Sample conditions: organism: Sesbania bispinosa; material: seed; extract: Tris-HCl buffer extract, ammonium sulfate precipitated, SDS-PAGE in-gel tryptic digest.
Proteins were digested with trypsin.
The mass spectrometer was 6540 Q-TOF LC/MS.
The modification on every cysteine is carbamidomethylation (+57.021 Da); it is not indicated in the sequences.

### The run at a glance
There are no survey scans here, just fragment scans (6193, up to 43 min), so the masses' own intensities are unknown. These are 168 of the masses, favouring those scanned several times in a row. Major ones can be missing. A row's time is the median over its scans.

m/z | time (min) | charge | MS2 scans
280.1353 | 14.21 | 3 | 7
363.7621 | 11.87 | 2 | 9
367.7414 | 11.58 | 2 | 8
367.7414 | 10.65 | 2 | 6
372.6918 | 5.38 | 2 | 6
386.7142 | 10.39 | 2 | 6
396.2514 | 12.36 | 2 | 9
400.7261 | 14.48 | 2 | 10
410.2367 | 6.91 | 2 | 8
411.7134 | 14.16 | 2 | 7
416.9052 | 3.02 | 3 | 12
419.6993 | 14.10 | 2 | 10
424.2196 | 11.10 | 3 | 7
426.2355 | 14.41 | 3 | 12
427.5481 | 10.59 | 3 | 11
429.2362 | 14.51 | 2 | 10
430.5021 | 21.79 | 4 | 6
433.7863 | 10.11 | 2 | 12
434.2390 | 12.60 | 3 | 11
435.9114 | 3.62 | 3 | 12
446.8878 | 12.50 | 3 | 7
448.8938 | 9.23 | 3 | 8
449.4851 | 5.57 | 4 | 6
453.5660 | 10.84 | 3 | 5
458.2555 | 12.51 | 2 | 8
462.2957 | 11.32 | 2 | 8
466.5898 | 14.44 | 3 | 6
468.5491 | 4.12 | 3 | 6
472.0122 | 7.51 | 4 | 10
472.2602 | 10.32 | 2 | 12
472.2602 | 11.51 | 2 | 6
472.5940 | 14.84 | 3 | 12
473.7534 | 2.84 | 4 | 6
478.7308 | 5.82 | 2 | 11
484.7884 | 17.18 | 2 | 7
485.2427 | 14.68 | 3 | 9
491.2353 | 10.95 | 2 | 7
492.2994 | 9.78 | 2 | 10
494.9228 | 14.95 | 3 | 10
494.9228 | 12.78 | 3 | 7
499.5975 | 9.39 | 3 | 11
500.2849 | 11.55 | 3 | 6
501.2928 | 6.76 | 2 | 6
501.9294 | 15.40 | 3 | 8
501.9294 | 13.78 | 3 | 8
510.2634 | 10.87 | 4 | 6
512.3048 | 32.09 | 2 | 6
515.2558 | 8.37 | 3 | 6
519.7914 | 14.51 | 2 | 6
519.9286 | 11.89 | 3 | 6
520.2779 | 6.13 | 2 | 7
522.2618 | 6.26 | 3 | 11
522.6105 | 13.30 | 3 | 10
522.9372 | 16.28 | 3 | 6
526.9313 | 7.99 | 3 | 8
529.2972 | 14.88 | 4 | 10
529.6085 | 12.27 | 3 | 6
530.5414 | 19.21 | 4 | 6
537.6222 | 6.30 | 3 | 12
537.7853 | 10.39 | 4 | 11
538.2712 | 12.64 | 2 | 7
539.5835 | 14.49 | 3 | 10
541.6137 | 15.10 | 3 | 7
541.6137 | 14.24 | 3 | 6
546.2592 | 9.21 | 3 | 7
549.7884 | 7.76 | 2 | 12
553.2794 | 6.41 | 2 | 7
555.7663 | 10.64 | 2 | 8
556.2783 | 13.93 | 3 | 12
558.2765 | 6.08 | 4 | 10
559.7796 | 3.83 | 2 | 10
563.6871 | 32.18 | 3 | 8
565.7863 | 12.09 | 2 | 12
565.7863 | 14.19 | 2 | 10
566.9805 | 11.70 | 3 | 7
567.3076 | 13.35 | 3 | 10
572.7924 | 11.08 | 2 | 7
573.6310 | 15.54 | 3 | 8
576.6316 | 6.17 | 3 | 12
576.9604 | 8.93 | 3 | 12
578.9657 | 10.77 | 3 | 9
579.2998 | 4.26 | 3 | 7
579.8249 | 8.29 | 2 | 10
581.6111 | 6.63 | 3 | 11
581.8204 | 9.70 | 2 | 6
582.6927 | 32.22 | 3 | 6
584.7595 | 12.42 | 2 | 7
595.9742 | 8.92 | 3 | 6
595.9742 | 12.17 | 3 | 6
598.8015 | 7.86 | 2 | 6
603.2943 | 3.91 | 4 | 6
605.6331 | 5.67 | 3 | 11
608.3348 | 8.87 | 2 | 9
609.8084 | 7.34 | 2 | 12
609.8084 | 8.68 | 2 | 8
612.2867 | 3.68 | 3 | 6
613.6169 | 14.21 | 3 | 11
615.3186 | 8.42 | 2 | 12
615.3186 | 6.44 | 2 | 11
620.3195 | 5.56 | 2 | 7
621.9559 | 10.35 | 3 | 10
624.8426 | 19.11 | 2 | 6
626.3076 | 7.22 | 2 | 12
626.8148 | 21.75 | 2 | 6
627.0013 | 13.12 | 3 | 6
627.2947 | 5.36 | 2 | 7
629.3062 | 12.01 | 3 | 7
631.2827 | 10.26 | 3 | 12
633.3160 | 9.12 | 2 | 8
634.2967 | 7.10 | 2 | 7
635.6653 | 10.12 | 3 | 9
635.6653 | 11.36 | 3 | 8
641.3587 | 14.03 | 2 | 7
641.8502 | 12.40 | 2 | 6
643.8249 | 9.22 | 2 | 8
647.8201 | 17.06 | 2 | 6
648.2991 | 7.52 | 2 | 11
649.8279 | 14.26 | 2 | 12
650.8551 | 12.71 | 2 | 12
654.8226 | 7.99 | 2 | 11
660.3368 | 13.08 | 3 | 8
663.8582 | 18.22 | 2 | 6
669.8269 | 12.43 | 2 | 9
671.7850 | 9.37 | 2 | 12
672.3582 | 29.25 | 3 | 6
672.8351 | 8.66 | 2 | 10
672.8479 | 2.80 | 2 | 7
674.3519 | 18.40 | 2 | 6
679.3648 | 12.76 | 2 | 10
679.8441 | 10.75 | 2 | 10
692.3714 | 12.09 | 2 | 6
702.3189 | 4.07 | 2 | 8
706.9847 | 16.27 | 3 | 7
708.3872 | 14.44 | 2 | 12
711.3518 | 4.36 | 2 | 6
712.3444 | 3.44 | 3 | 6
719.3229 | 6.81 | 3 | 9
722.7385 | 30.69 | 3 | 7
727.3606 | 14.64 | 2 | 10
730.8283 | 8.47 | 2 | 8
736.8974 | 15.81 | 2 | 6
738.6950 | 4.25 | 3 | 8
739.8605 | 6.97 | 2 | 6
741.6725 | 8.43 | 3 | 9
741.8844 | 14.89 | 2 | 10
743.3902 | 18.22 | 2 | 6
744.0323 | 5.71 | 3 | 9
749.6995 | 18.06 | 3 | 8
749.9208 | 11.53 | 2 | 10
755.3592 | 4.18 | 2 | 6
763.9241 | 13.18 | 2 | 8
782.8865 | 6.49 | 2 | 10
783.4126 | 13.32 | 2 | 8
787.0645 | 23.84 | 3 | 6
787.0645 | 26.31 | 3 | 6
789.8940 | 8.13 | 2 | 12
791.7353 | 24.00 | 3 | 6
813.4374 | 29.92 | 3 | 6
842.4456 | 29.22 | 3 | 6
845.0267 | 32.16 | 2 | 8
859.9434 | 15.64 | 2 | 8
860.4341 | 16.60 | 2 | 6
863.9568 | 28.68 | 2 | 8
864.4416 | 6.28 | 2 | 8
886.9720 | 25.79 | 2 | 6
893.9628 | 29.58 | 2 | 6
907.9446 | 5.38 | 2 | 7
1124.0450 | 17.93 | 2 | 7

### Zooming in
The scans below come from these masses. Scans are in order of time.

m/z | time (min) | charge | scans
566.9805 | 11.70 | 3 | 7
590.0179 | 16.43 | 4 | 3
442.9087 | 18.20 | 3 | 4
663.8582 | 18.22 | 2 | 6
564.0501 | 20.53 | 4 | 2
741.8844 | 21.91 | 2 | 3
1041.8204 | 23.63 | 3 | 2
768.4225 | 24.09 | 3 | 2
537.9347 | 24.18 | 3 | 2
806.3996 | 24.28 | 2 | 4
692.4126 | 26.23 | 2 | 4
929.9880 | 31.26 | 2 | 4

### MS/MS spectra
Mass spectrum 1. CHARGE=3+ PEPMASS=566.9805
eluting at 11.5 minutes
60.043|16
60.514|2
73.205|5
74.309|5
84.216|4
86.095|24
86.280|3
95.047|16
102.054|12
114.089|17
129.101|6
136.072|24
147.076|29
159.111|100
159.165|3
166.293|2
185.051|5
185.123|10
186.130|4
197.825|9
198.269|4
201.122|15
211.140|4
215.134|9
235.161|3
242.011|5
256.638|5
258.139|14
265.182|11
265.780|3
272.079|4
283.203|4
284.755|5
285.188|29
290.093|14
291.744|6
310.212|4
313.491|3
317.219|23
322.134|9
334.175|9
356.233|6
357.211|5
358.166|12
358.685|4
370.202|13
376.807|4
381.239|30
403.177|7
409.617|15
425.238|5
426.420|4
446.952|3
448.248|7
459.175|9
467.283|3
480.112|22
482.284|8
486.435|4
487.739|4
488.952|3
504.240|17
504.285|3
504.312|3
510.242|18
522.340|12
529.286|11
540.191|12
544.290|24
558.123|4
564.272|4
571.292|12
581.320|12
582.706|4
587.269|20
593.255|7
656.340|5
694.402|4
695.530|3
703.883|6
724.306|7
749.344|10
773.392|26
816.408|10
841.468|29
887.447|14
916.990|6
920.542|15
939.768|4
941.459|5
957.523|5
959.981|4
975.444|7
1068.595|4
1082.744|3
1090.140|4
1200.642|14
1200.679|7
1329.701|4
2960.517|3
First choice: no confident match

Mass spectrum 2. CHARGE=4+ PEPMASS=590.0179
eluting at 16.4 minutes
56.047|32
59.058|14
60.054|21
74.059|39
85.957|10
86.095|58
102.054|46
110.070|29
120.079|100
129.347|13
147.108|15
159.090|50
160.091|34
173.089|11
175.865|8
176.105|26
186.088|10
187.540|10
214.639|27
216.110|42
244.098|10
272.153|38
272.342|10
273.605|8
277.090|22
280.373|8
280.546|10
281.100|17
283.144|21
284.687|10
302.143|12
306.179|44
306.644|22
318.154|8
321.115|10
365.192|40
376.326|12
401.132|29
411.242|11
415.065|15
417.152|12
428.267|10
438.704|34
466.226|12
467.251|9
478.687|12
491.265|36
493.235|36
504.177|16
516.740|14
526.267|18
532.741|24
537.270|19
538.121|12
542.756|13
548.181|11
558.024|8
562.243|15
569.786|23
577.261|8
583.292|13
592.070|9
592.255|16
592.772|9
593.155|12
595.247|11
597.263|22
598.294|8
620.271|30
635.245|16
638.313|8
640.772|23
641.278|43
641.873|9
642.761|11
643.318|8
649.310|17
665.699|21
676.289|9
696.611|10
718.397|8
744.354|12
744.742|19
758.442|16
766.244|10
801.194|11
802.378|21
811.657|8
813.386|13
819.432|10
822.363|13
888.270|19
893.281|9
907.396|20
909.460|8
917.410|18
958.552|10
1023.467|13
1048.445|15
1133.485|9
First choice: LNHTAEYFTSEGWYDDRPR (90%)
Labelled peaks:
m/z 74.059: immonium T
m/z 86.095: immonium L/I
m/z 102.054: immonium E
m/z 110.070: immonium H
m/z 120.079: immonium F
m/z 159.090: immonium W
m/z 214.639: y(3)++
m/z 272.153: y(4)++
m/z 365.192: b(3)
m/z 411.242: y(3)-NH3
m/z 428.267: y(3)
m/z 466.226: b(4)
m/z 526.267: y(4)-NH3
m/z 532.741: y(8)++
m/z 537.270: b(5)
m/z 597.263: y(9)++
m/z 640.772: y(10)++
m/z 641.278: y(5)-NH3
m/z 649.310: b(6)-NH3

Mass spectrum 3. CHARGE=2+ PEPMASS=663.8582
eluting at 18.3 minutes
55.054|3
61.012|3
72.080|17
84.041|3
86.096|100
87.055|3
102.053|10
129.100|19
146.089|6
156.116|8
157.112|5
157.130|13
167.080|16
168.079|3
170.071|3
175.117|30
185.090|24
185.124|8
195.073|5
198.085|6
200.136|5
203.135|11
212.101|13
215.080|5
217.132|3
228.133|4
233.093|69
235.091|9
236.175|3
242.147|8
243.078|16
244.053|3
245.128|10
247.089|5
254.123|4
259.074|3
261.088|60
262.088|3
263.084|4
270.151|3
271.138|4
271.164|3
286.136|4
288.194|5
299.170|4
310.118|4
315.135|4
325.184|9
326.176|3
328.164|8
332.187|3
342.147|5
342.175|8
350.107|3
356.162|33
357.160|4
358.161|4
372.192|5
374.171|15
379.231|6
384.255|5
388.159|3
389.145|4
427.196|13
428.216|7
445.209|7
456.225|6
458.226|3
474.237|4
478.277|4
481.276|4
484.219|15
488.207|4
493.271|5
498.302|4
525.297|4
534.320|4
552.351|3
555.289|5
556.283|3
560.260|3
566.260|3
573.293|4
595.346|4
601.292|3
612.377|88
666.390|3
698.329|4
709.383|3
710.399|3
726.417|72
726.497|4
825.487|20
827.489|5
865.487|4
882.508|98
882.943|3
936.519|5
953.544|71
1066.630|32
First choice: EMLAGVNPNLIR (99%)
Labelled peaks:
m/z 72.080: immonium V
m/z 84.041: immonium E-H2O
m/z 86.096: immonium L/I
m/z 87.055: immonium N
m/z 102.053: a(1)
m/z 157.130: int(LA-CO)
m/z 175.117: y(1)
m/z 185.124: int(LA)
m/z 200.136: int(NL-CO)
m/z 212.101: int(NP)
m/z 217.132: int(ML-CO)
m/z 228.133: int(NL)
m/z 233.093: a(2)
m/z 242.147: int(LAG)
m/z 243.078: b(2)-H2O
m/z 245.128: int(ML)
m/z 261.088: b(2)
m/z 262.088: b(2) M+1
m/z 271.138: int(GVN)
m/z 325.184: int(PNL)
m/z 342.175: int(AGVN)
m/z 356.162: b(3)-H2O
m/z 357.160: b(3)-H2O M+1
m/z 374.171: b(3)
m/z 384.255: y(3)-NH3
m/z 427.196: b(4)-H2O
m/z 445.209: b(4)
m/z 484.219: b(5)-H2O
m/z 498.302: y(4)-NH3
m/z 525.297: y(10)-NH3++
m/z 573.293: a(6)
m/z 595.346: y(5)-NH3
m/z 601.292: b(6)
m/z 612.377: y(5)
m/z 726.417: y(6)
m/z 825.487: y(7)
m/z 865.487: y(8)-NH3
m/z 882.508: y(8)
m/z 936.519: y(9)-NH3
m/z 953.544: y(9)
m/z 1066.630: y(10)

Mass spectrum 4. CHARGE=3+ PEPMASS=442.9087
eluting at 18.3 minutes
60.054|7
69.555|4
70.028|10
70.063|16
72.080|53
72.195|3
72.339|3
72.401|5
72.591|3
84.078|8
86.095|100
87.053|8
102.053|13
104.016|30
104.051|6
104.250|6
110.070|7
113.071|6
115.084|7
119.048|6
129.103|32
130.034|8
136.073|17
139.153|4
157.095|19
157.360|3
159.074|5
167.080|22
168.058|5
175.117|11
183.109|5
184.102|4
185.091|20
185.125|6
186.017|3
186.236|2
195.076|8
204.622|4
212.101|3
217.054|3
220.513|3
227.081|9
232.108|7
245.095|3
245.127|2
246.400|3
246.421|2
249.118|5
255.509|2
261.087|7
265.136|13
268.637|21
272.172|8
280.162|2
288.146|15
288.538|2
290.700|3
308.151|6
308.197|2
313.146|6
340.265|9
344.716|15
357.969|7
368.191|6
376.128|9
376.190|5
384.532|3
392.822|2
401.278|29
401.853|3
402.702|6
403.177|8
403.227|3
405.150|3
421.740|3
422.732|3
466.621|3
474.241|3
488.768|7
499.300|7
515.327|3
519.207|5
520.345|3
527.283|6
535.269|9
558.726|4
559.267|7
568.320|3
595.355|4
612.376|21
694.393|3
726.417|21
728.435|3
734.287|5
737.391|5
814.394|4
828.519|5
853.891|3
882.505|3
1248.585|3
Same neutral mass as scan 3, in a different charge state and at about the same time. Shared peaks include that scan's b(2), y(1), y(5), y(6) and y(8).
First choice: EMLAGVNPNLIR (99%)
Labelled peaks:
m/z 70.063: immonium P
m/z 72.080: immonium V
m/z 86.095: immonium L/I
m/z 87.053: immonium N
m/z 102.053: a(1)
m/z 104.051: immonium M
m/z 175.117: y(1)
m/z 261.087: b(2)
m/z 368.191: int(GVNP)
m/z 515.327: y(4)
m/z 595.355: y(5)-NH3
m/z 612.376: y(5)
m/z 726.417: y(6)
m/z 882.505: y(8)

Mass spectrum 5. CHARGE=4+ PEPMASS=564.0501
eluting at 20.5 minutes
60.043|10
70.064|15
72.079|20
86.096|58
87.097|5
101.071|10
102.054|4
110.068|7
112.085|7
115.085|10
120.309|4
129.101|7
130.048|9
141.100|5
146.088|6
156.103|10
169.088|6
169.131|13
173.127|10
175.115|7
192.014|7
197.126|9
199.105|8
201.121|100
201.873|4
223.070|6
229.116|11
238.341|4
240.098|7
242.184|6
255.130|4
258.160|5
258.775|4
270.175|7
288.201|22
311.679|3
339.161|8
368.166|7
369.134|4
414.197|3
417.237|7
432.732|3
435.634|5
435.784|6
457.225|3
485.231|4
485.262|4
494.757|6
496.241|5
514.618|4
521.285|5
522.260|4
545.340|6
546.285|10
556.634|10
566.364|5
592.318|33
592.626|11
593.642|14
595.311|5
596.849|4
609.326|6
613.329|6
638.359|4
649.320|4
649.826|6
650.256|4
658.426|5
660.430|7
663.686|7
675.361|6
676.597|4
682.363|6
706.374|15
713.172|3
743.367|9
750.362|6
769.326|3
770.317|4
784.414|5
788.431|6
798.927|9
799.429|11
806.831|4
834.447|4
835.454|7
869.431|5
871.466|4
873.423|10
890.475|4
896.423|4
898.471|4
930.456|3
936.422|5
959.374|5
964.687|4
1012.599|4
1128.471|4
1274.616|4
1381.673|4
First choice: DLVEQAGKLDPVIGRDEEIR via the M+1 peak (99%)
Labelled peaks:
m/z 70.064: immonium P
m/z 72.079: immonium V
m/z 86.096: immonium L/I
m/z 87.097: immonium L/I M+1
m/z 101.071: immonium Q
m/z 102.054: immonium E
m/z 112.085: immonium R-NH3
m/z 169.131: int(PV-CO)
m/z 175.115: y(1)
m/z 197.126: int(PV)
m/z 201.121: a(2)
m/z 229.116: b(2)
m/z 242.184: int(KL)
m/z 270.175: int(VIG)
m/z 288.201: y(2)
m/z 417.237: y(3)
m/z 457.225: b(4)
m/z 485.262: y(8)-H2O++
m/z 546.285: y(4)
m/z 556.634: y(15)+++
m/z 592.318: y(10)++
m/z 638.359: int(PVIGRD)
m/z 649.826: y(11)++
m/z 675.361: y(18)+++
m/z 706.374: y(12)++
m/z 798.927: y(14)++
m/z 799.429: y(14)++ M+1
m/z 834.447: y(15)++
m/z 898.471: y(16)++

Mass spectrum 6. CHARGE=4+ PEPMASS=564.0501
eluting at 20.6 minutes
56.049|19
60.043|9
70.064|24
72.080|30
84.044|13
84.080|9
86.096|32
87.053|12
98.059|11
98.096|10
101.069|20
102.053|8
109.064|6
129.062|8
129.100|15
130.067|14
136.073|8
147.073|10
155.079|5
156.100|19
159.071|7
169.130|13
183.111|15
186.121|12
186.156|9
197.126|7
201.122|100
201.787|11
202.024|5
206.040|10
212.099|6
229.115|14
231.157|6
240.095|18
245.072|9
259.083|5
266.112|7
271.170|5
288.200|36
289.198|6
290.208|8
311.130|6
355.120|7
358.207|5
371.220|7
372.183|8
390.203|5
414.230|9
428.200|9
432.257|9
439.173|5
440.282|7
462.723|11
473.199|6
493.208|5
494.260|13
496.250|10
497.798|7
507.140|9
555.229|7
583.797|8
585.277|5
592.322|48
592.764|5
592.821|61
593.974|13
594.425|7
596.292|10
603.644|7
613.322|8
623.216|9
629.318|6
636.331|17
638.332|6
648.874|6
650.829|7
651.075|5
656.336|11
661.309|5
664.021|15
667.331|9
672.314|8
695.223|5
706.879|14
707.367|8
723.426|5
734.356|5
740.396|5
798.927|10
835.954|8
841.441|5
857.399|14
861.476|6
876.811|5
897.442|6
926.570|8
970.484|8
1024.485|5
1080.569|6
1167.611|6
First choice: DLVEQAGKLDPVIGRDEEIR via the M+1 peak (85%)
Labelled peaks:
m/z 70.064: immonium P
m/z 72.080: immonium V
m/z 84.044: immonium E-H2O
m/z 84.080: immonium K-NH3
m/z 86.096: immonium L/I
m/z 101.069: immonium Q
m/z 102.053: immonium E
m/z 201.122: a(2)
m/z 229.115: b(2)
m/z 271.170: y(2)-NH3
m/z 288.200: y(2)
m/z 289.198: y(2) M+1
m/z 414.230: int(GKLD)
m/z 494.260: y(8)++
m/z 583.797: b(11)++
m/z 585.277: b(5)
m/z 592.322: y(10)++
m/z 592.821: y(10)++ M+1
m/z 656.336: b(6)
m/z 661.309: y(5)
m/z 798.927: y(14)++
m/z 841.441: b(8)
m/z 857.399: y(7)-NH3
m/z 970.484: y(8)-NH3

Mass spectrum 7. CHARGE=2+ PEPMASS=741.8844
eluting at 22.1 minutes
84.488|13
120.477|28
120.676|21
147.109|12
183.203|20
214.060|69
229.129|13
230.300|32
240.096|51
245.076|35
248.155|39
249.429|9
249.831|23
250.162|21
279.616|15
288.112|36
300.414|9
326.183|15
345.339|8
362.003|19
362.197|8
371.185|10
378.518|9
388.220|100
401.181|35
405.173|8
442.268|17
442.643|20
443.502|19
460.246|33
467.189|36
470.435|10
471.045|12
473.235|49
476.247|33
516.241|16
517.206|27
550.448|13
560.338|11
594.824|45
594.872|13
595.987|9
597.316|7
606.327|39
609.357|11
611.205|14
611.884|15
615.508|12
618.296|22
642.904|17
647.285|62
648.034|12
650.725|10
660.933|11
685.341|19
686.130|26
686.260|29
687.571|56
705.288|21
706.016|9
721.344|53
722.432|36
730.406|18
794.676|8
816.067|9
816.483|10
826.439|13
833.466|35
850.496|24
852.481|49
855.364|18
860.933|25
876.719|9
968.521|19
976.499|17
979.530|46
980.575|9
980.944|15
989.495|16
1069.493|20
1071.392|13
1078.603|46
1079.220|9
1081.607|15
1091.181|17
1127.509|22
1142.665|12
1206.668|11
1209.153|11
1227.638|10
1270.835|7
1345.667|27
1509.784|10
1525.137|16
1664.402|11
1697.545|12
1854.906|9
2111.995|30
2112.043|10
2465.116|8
First choice: FEQVEQLTFLTK (90%)
Labelled peaks:
m/z 147.109: y(1)
m/z 248.155: y(2)
m/z 405.173: b(3)
m/z 594.824: y(10)-H2O++
m/z 609.357: y(5)
m/z 722.432: y(6)
m/z 833.466: y(7)-NH3
m/z 850.496: y(7)
m/z 979.530: y(8)
m/z 1078.603: y(9)
m/z 1206.668: y(10)

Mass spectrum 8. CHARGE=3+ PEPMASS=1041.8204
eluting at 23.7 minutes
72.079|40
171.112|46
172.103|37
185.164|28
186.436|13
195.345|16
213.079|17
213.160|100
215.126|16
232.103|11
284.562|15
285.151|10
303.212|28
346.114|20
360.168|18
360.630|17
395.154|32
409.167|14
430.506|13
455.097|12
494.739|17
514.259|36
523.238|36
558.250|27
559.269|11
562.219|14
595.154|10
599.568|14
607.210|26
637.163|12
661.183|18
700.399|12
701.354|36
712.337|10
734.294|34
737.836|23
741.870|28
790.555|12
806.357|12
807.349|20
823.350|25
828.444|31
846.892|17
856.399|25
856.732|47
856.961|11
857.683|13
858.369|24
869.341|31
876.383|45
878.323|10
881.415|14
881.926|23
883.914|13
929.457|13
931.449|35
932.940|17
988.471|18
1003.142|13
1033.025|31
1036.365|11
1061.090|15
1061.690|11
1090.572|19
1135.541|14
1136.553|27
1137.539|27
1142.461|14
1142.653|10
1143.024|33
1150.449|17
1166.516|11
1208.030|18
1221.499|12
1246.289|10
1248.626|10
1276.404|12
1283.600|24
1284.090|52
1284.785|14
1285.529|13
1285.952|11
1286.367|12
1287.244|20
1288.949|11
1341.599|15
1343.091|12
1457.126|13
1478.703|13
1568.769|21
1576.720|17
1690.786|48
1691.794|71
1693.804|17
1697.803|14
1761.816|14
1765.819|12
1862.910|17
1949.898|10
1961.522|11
First choice: VIETDPGEYCVVAPDTEIFCEGEPLKR (45%) / VIETDPGEYCVVAPDTEIFCEGEPIKR (45%)
Mass alone cannot separate the I and L versions.
Labelled peaks (best match):
m/z 72.079: immonium V
m/z 185.164: a(2)
m/z 213.160: b(2)
m/z 303.212: y(2)
m/z 346.114: int(ETD)
m/z 494.739: y(8)++
m/z 559.269: y(9)-H2O++
m/z 607.210: int(PGEYC)
m/z 712.337: b(7)
m/z 828.444: y(7)
m/z 881.415: y(15)++
m/z 881.926: y(15)++ M+1
m/z 988.471: y(8)
m/z 1135.541: y(9)
m/z 1248.626: y(10)
m/z 1283.600: y(22)++
m/z 1284.090: y(22)++ M+1
m/z 1478.703: y(12)
m/z 1576.720: y(13)-NH3
m/z 1690.786: y(14)
m/z 1691.794: y(14) M+1
m/z 1761.816: y(15)

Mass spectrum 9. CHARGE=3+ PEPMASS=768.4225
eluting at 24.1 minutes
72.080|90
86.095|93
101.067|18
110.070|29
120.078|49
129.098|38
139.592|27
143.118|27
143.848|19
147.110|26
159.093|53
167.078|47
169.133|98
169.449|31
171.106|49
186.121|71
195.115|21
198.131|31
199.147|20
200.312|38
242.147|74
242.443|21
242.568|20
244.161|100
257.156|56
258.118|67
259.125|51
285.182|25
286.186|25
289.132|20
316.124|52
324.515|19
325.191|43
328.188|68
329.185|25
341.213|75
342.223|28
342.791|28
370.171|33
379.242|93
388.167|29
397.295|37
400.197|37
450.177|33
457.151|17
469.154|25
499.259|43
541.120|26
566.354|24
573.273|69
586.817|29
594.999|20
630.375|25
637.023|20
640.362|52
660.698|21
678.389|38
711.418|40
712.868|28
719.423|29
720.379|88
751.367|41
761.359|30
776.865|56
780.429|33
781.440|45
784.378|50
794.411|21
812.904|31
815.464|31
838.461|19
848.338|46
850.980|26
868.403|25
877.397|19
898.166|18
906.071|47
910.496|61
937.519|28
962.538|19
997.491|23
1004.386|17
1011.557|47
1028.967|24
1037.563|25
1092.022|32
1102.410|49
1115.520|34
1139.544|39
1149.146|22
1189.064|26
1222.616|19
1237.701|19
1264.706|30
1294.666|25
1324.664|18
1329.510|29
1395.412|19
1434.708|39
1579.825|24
First choice: AAVAWEAGKPLVIEEVEVAPPK (90%)
Labelled peaks:
m/z 72.080: immonium V
m/z 86.095: immonium L/I
m/z 129.098: y(1)-H2O
m/z 147.110: y(1)
m/z 159.093: immonium W
m/z 171.106: y(3)++
m/z 242.147: b(3)
m/z 244.161: y(2)
m/z 341.213: y(3)
m/z 499.259: b(5)
m/z 640.362: y(6)
m/z 794.411: y(15)-NH3++
m/z 838.461: y(16)++
m/z 937.519: b(18)-H2O++
m/z 997.491: y(9)

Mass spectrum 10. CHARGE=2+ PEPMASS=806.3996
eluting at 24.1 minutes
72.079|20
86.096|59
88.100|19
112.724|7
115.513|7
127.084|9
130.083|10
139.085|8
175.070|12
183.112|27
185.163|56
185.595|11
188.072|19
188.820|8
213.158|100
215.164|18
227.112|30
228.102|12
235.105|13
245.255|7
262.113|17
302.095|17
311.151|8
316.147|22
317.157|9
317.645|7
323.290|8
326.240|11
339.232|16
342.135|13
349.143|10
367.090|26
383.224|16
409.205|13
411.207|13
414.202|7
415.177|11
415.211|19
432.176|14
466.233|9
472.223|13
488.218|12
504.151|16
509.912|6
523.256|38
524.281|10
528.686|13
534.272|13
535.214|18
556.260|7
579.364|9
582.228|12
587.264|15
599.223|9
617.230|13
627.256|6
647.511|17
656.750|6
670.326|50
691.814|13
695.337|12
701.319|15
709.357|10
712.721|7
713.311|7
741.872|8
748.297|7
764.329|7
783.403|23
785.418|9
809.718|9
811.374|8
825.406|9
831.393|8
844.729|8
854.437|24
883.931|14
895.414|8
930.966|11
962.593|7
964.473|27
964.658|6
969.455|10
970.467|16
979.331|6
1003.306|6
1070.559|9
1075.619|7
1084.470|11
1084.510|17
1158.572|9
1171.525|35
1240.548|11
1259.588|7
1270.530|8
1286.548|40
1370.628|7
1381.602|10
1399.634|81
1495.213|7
First choice: IVLDSDDALFGGFSR (99%)
Labelled peaks:
m/z 72.079: immonium V
m/z 86.096: immonium L/I
m/z 185.163: a(2)
m/z 213.158: b(2)
m/z 262.113: int(FGG)
m/z 302.095: int(DDA)
m/z 316.147: int(LDS)
m/z 326.240: b(3)
m/z 349.143: int(GGFS)
m/z 415.177: int(DDAL)
m/z 415.211: int(VLDS)
m/z 466.233: y(4)
m/z 523.256: y(5)
m/z 670.326: y(6)
m/z 691.814: y(13)-NH3++
m/z 783.403: y(7)
m/z 811.374: b(8)-H2O
m/z 854.437: y(8)
m/z 969.455: y(9)
m/z 1084.510: y(10)
m/z 1171.525: y(11)
m/z 1286.548: y(12)
m/z 1381.602: y(13)-H2O
m/z 1399.634: y(13)

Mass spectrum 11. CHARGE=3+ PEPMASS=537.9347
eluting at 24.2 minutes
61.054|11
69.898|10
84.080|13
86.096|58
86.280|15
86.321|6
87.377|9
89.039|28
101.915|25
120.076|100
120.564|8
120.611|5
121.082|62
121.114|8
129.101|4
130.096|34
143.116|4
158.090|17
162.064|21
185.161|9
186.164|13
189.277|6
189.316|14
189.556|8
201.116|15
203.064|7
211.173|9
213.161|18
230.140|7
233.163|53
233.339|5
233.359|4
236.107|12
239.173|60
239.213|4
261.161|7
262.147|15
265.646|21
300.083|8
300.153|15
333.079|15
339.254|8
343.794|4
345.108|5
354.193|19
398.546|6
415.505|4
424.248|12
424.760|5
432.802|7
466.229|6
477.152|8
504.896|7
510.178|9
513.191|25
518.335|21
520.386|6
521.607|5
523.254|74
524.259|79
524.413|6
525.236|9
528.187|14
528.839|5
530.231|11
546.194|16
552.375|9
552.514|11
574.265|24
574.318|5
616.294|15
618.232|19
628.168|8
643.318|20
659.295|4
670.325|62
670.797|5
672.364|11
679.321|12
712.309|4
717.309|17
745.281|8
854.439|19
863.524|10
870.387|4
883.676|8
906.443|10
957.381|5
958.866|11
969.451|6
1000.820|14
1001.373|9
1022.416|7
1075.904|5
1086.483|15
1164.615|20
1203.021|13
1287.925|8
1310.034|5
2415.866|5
The same neutral mass as scan 10, in a different charge state and at about the same time. The peaks in common include scan 10's b(2), y(4), y(5), y(6), y(8) and y(9).
First choice: IVLDSDDALFGGFSR (99%)
Labelled peaks:
m/z 86.096: immonium L/I
m/z 120.076: immonium F
m/z 158.090: y(1)-NH3
m/z 185.161: a(2)
m/z 213.161: b(2)
m/z 262.147: y(2)
m/z 466.229: y(4)
m/z 523.254: y(5)
m/z 643.318: b(6)
m/z 670.325: y(6)
m/z 854.439: y(8)
m/z 969.451: y(9)

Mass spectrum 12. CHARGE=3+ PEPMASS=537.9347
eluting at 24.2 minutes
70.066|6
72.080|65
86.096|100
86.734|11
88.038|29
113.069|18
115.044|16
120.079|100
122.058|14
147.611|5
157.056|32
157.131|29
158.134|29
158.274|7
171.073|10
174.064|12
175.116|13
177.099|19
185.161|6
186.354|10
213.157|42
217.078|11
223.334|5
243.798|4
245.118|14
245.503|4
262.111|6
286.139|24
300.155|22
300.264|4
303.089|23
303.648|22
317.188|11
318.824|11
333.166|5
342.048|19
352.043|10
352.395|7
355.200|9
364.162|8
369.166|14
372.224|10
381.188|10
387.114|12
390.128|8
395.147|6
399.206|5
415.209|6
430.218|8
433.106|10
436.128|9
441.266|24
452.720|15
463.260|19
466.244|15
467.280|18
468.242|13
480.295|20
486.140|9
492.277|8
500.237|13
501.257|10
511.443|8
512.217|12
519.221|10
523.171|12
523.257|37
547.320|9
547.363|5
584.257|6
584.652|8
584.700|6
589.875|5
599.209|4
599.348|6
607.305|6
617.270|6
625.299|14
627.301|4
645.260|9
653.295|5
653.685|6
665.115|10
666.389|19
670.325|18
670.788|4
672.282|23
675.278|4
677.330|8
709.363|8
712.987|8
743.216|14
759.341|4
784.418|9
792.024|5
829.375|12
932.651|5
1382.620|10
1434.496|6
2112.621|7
The same precursor as scan 11 and at about the same time. The peaks in common include that scan's b(2), y(5) and y(6).
First choice: IVLDSDDALFGGFSR (99%)
Labelled peaks:
m/z 72.080: immonium V
m/z 86.096: immonium L/I
m/z 88.038: immonium D
m/z 120.079: immonium F
m/z 175.116: y(1)
m/z 185.161: a(2)
m/z 213.157: b(2)
m/z 245.118: y(2)-NH3
m/z 262.111: int(FGG)
m/z 300.155: int(DAL)
m/z 415.209: int(VLDS)
m/z 441.266: b(4)
m/z 466.244: y(4)
m/z 500.237: y(14)+++
m/z 523.257: y(5)
m/z 625.299: b(6)-H2O
m/z 653.295: y(6)-NH3
m/z 670.325: y(6)
m/z 829.375: b(8)
m/z 1382.620: y(13)-NH3

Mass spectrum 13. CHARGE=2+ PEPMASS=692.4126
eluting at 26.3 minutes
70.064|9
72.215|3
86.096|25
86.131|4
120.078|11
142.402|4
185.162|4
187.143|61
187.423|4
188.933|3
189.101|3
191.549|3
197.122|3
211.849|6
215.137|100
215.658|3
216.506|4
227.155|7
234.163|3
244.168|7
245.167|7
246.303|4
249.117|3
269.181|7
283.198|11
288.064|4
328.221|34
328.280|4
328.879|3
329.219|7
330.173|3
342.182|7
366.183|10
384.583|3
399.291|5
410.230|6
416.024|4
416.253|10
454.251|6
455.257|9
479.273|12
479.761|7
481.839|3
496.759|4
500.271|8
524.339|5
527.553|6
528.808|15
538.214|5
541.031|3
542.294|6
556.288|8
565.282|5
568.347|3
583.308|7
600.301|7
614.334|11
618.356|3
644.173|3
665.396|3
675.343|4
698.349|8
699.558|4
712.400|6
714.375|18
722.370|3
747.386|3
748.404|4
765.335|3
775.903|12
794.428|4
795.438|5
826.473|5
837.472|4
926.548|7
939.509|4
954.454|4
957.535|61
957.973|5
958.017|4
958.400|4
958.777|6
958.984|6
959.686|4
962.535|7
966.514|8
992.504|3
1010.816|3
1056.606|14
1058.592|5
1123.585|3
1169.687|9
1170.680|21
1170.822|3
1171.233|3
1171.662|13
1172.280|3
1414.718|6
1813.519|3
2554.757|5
First choice: TLIVPLMLSATPK (90%)
Labelled peaks:
m/z 70.064: immonium P
m/z 86.096: immonium L/I
m/z 187.143: a(2)
m/z 215.137: b(2)
m/z 244.168: y(2)
m/z 328.221: b(3)
m/z 329.219: b(3) M+1
m/z 342.182: int(PLM)
m/z 416.253: y(4)
m/z 479.273: y(9)++
m/z 524.339: b(5)
m/z 528.808: y(10)++
m/z 542.294: int(PLMLS)
m/z 957.535: y(9)
m/z 1056.606: y(10)
m/z 1169.687: y(11)

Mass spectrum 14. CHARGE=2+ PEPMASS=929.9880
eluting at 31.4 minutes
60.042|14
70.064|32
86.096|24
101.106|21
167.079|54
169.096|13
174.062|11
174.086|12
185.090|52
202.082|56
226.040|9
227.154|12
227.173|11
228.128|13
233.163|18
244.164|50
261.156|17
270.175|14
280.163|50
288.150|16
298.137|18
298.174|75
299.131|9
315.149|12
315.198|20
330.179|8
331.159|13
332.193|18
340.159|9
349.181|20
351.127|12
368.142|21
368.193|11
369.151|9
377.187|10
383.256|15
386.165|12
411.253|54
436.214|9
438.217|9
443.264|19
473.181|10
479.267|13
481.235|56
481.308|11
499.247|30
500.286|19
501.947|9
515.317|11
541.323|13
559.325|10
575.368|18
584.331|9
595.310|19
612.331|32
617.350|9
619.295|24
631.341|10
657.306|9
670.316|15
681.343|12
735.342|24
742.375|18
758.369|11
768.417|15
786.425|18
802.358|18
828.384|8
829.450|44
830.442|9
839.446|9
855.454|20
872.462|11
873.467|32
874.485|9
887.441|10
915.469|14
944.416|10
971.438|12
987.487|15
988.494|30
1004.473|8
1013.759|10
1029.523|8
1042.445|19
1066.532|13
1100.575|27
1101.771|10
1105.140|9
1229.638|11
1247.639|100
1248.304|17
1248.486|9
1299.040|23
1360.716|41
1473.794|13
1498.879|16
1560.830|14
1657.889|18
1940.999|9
First choice: NSPSIIFIDELDSIAPK (99%)
Labelled peaks:
m/z 60.042: immonium S
m/z 70.064: immonium P
m/z 86.096: immonium L/I
m/z 101.106: immonium K
m/z 167.079: int(SP-H2O)
m/z 169.096: int(AP)
m/z 174.086: a(2)
m/z 185.090: int(SP)
m/z 202.082: b(2)
m/z 227.173: int(II)
m/z 233.163: int(IF-CO)
m/z 244.164: y(2)
m/z 261.156: int(IF)
m/z 298.174: y(3)-NH3
m/z 299.131: b(3)
m/z 315.198: y(3)
m/z 368.142: b(4)-H2O
m/z 369.151: b(4)-H2O M+1
m/z 386.165: b(4)
m/z 411.253: y(4)-NH3
m/z 473.181: int(DELD)
m/z 481.235: b(5)-H2O
m/z 499.247: b(5)
m/z 515.317: y(5)
m/z 584.331: a(6)
m/z 595.310: b(6)-NH3
m/z 612.331: b(6)
m/z 742.375: b(7)-NH3
m/z 829.450: y(15)++
m/z 855.454: b(8)-NH3
m/z 872.462: b(8)
m/z 987.487: b(9)
m/z 1100.575: y(10)
m/z 1229.638: b(11)
m/z 1247.639: y(11)
m/z 1360.716: y(12)
m/z 1473.794: y(13)
m/z 1560.830: y(14)
m/z 1657.889: y(15)

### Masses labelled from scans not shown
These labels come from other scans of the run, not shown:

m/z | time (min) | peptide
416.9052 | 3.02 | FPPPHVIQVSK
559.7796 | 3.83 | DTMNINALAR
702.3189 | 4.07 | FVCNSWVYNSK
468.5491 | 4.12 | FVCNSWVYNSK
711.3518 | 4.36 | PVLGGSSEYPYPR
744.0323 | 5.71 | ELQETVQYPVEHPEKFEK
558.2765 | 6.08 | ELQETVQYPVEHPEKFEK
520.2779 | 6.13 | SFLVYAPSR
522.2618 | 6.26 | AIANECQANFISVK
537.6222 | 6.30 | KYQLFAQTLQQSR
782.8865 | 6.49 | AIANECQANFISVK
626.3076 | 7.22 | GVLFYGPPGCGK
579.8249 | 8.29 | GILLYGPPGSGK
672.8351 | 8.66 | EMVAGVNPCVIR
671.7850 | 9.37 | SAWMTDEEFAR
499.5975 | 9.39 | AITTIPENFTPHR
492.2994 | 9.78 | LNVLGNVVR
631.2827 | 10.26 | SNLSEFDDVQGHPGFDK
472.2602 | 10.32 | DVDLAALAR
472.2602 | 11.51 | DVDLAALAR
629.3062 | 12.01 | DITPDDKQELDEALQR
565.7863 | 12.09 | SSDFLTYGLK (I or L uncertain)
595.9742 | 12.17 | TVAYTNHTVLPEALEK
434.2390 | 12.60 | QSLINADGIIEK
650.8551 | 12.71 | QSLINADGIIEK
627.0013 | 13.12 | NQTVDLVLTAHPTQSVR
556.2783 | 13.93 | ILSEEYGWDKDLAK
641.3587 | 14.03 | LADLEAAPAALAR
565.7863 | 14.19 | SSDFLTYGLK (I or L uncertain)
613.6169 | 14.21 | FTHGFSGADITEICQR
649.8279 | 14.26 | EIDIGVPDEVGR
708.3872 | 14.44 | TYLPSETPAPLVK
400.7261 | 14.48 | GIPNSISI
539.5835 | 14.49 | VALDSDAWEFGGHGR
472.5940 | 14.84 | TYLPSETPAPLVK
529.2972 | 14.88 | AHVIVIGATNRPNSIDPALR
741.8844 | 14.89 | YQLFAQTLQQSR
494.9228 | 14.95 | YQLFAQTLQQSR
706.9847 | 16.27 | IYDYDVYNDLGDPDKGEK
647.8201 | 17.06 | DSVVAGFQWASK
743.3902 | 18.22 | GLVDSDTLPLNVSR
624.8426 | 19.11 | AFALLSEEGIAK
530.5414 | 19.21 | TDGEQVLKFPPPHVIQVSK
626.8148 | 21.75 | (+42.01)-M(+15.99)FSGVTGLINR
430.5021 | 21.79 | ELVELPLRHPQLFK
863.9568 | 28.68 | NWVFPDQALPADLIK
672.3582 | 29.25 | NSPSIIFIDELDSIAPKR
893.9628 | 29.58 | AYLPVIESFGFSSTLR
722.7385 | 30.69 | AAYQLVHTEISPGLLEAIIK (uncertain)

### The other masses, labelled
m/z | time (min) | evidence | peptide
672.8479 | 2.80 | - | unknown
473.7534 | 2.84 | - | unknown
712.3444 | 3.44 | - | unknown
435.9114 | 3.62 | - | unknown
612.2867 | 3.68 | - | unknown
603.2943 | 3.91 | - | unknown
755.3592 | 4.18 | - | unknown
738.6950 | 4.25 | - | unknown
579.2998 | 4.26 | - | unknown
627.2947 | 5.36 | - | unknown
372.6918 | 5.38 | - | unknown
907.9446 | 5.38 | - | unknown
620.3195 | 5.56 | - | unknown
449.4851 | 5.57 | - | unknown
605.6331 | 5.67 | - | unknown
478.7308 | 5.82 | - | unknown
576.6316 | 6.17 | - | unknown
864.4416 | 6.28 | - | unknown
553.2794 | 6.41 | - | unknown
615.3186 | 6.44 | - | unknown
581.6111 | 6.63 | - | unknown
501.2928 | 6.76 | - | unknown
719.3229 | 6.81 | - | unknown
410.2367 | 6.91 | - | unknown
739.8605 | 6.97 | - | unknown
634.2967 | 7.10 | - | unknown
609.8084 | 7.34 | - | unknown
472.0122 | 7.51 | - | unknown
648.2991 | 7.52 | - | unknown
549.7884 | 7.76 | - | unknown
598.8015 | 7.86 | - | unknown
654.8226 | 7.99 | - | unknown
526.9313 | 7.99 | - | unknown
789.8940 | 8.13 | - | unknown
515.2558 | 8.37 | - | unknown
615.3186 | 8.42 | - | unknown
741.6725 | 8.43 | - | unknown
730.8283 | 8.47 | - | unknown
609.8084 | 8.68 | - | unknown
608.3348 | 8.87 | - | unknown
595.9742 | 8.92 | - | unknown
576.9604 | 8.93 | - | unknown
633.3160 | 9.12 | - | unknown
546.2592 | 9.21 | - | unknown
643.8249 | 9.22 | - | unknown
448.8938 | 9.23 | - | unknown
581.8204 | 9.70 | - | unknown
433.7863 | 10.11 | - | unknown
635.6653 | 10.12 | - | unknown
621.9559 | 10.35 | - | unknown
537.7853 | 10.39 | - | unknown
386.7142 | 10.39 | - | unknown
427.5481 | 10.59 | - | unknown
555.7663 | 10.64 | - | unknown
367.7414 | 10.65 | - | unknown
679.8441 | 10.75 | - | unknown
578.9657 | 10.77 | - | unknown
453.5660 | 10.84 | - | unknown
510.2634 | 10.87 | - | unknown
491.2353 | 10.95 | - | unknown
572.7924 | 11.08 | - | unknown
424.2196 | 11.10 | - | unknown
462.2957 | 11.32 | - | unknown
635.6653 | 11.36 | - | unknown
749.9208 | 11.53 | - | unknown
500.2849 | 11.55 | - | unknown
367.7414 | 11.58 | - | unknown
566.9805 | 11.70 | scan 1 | unknown
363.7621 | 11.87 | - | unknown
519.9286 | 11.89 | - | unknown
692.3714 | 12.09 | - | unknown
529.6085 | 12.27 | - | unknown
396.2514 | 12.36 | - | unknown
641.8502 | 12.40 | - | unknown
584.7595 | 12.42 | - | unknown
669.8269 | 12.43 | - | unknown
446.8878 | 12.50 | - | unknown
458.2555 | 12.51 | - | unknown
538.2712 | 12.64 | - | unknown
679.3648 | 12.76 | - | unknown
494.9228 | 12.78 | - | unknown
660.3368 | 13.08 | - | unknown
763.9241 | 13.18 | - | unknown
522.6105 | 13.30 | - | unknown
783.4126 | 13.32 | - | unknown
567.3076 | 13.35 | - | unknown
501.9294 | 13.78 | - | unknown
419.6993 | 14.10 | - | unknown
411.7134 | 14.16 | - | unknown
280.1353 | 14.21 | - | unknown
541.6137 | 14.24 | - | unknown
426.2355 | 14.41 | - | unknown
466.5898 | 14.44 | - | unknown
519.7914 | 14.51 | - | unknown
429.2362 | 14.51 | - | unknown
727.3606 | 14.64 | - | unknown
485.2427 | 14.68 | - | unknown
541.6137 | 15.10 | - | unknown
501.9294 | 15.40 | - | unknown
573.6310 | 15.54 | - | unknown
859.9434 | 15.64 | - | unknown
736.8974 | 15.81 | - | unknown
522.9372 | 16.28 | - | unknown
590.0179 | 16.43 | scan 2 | LNHTAEYFTSEGWYDDRPR
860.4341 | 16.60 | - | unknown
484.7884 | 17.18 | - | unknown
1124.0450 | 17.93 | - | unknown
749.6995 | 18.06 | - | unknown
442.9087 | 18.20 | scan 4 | EMLAGVNPNLIR
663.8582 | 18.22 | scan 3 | EMLAGVNPNLIR
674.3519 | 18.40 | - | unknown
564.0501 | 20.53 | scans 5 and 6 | DLVEQAGKLDPVIGRDEEIR via the M+1 peak
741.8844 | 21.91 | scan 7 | FEQVEQLTFLTK
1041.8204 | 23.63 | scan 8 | VIETDPGEYCVVAPDTEIFCEGEPLKR (I or L uncertain)
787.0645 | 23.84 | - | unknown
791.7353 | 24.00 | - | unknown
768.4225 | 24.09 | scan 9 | AAVAWEAGKPLVIEEVEVAPPK
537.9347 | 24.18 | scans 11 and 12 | IVLDSDDALFGGFSR
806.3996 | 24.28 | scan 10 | IVLDSDDALFGGFSR
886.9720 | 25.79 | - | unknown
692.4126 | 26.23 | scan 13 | TLIVPLMLSATPK
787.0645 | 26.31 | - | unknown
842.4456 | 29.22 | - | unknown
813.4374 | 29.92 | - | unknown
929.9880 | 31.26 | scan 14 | NSPSIIFIDELDSIAPK
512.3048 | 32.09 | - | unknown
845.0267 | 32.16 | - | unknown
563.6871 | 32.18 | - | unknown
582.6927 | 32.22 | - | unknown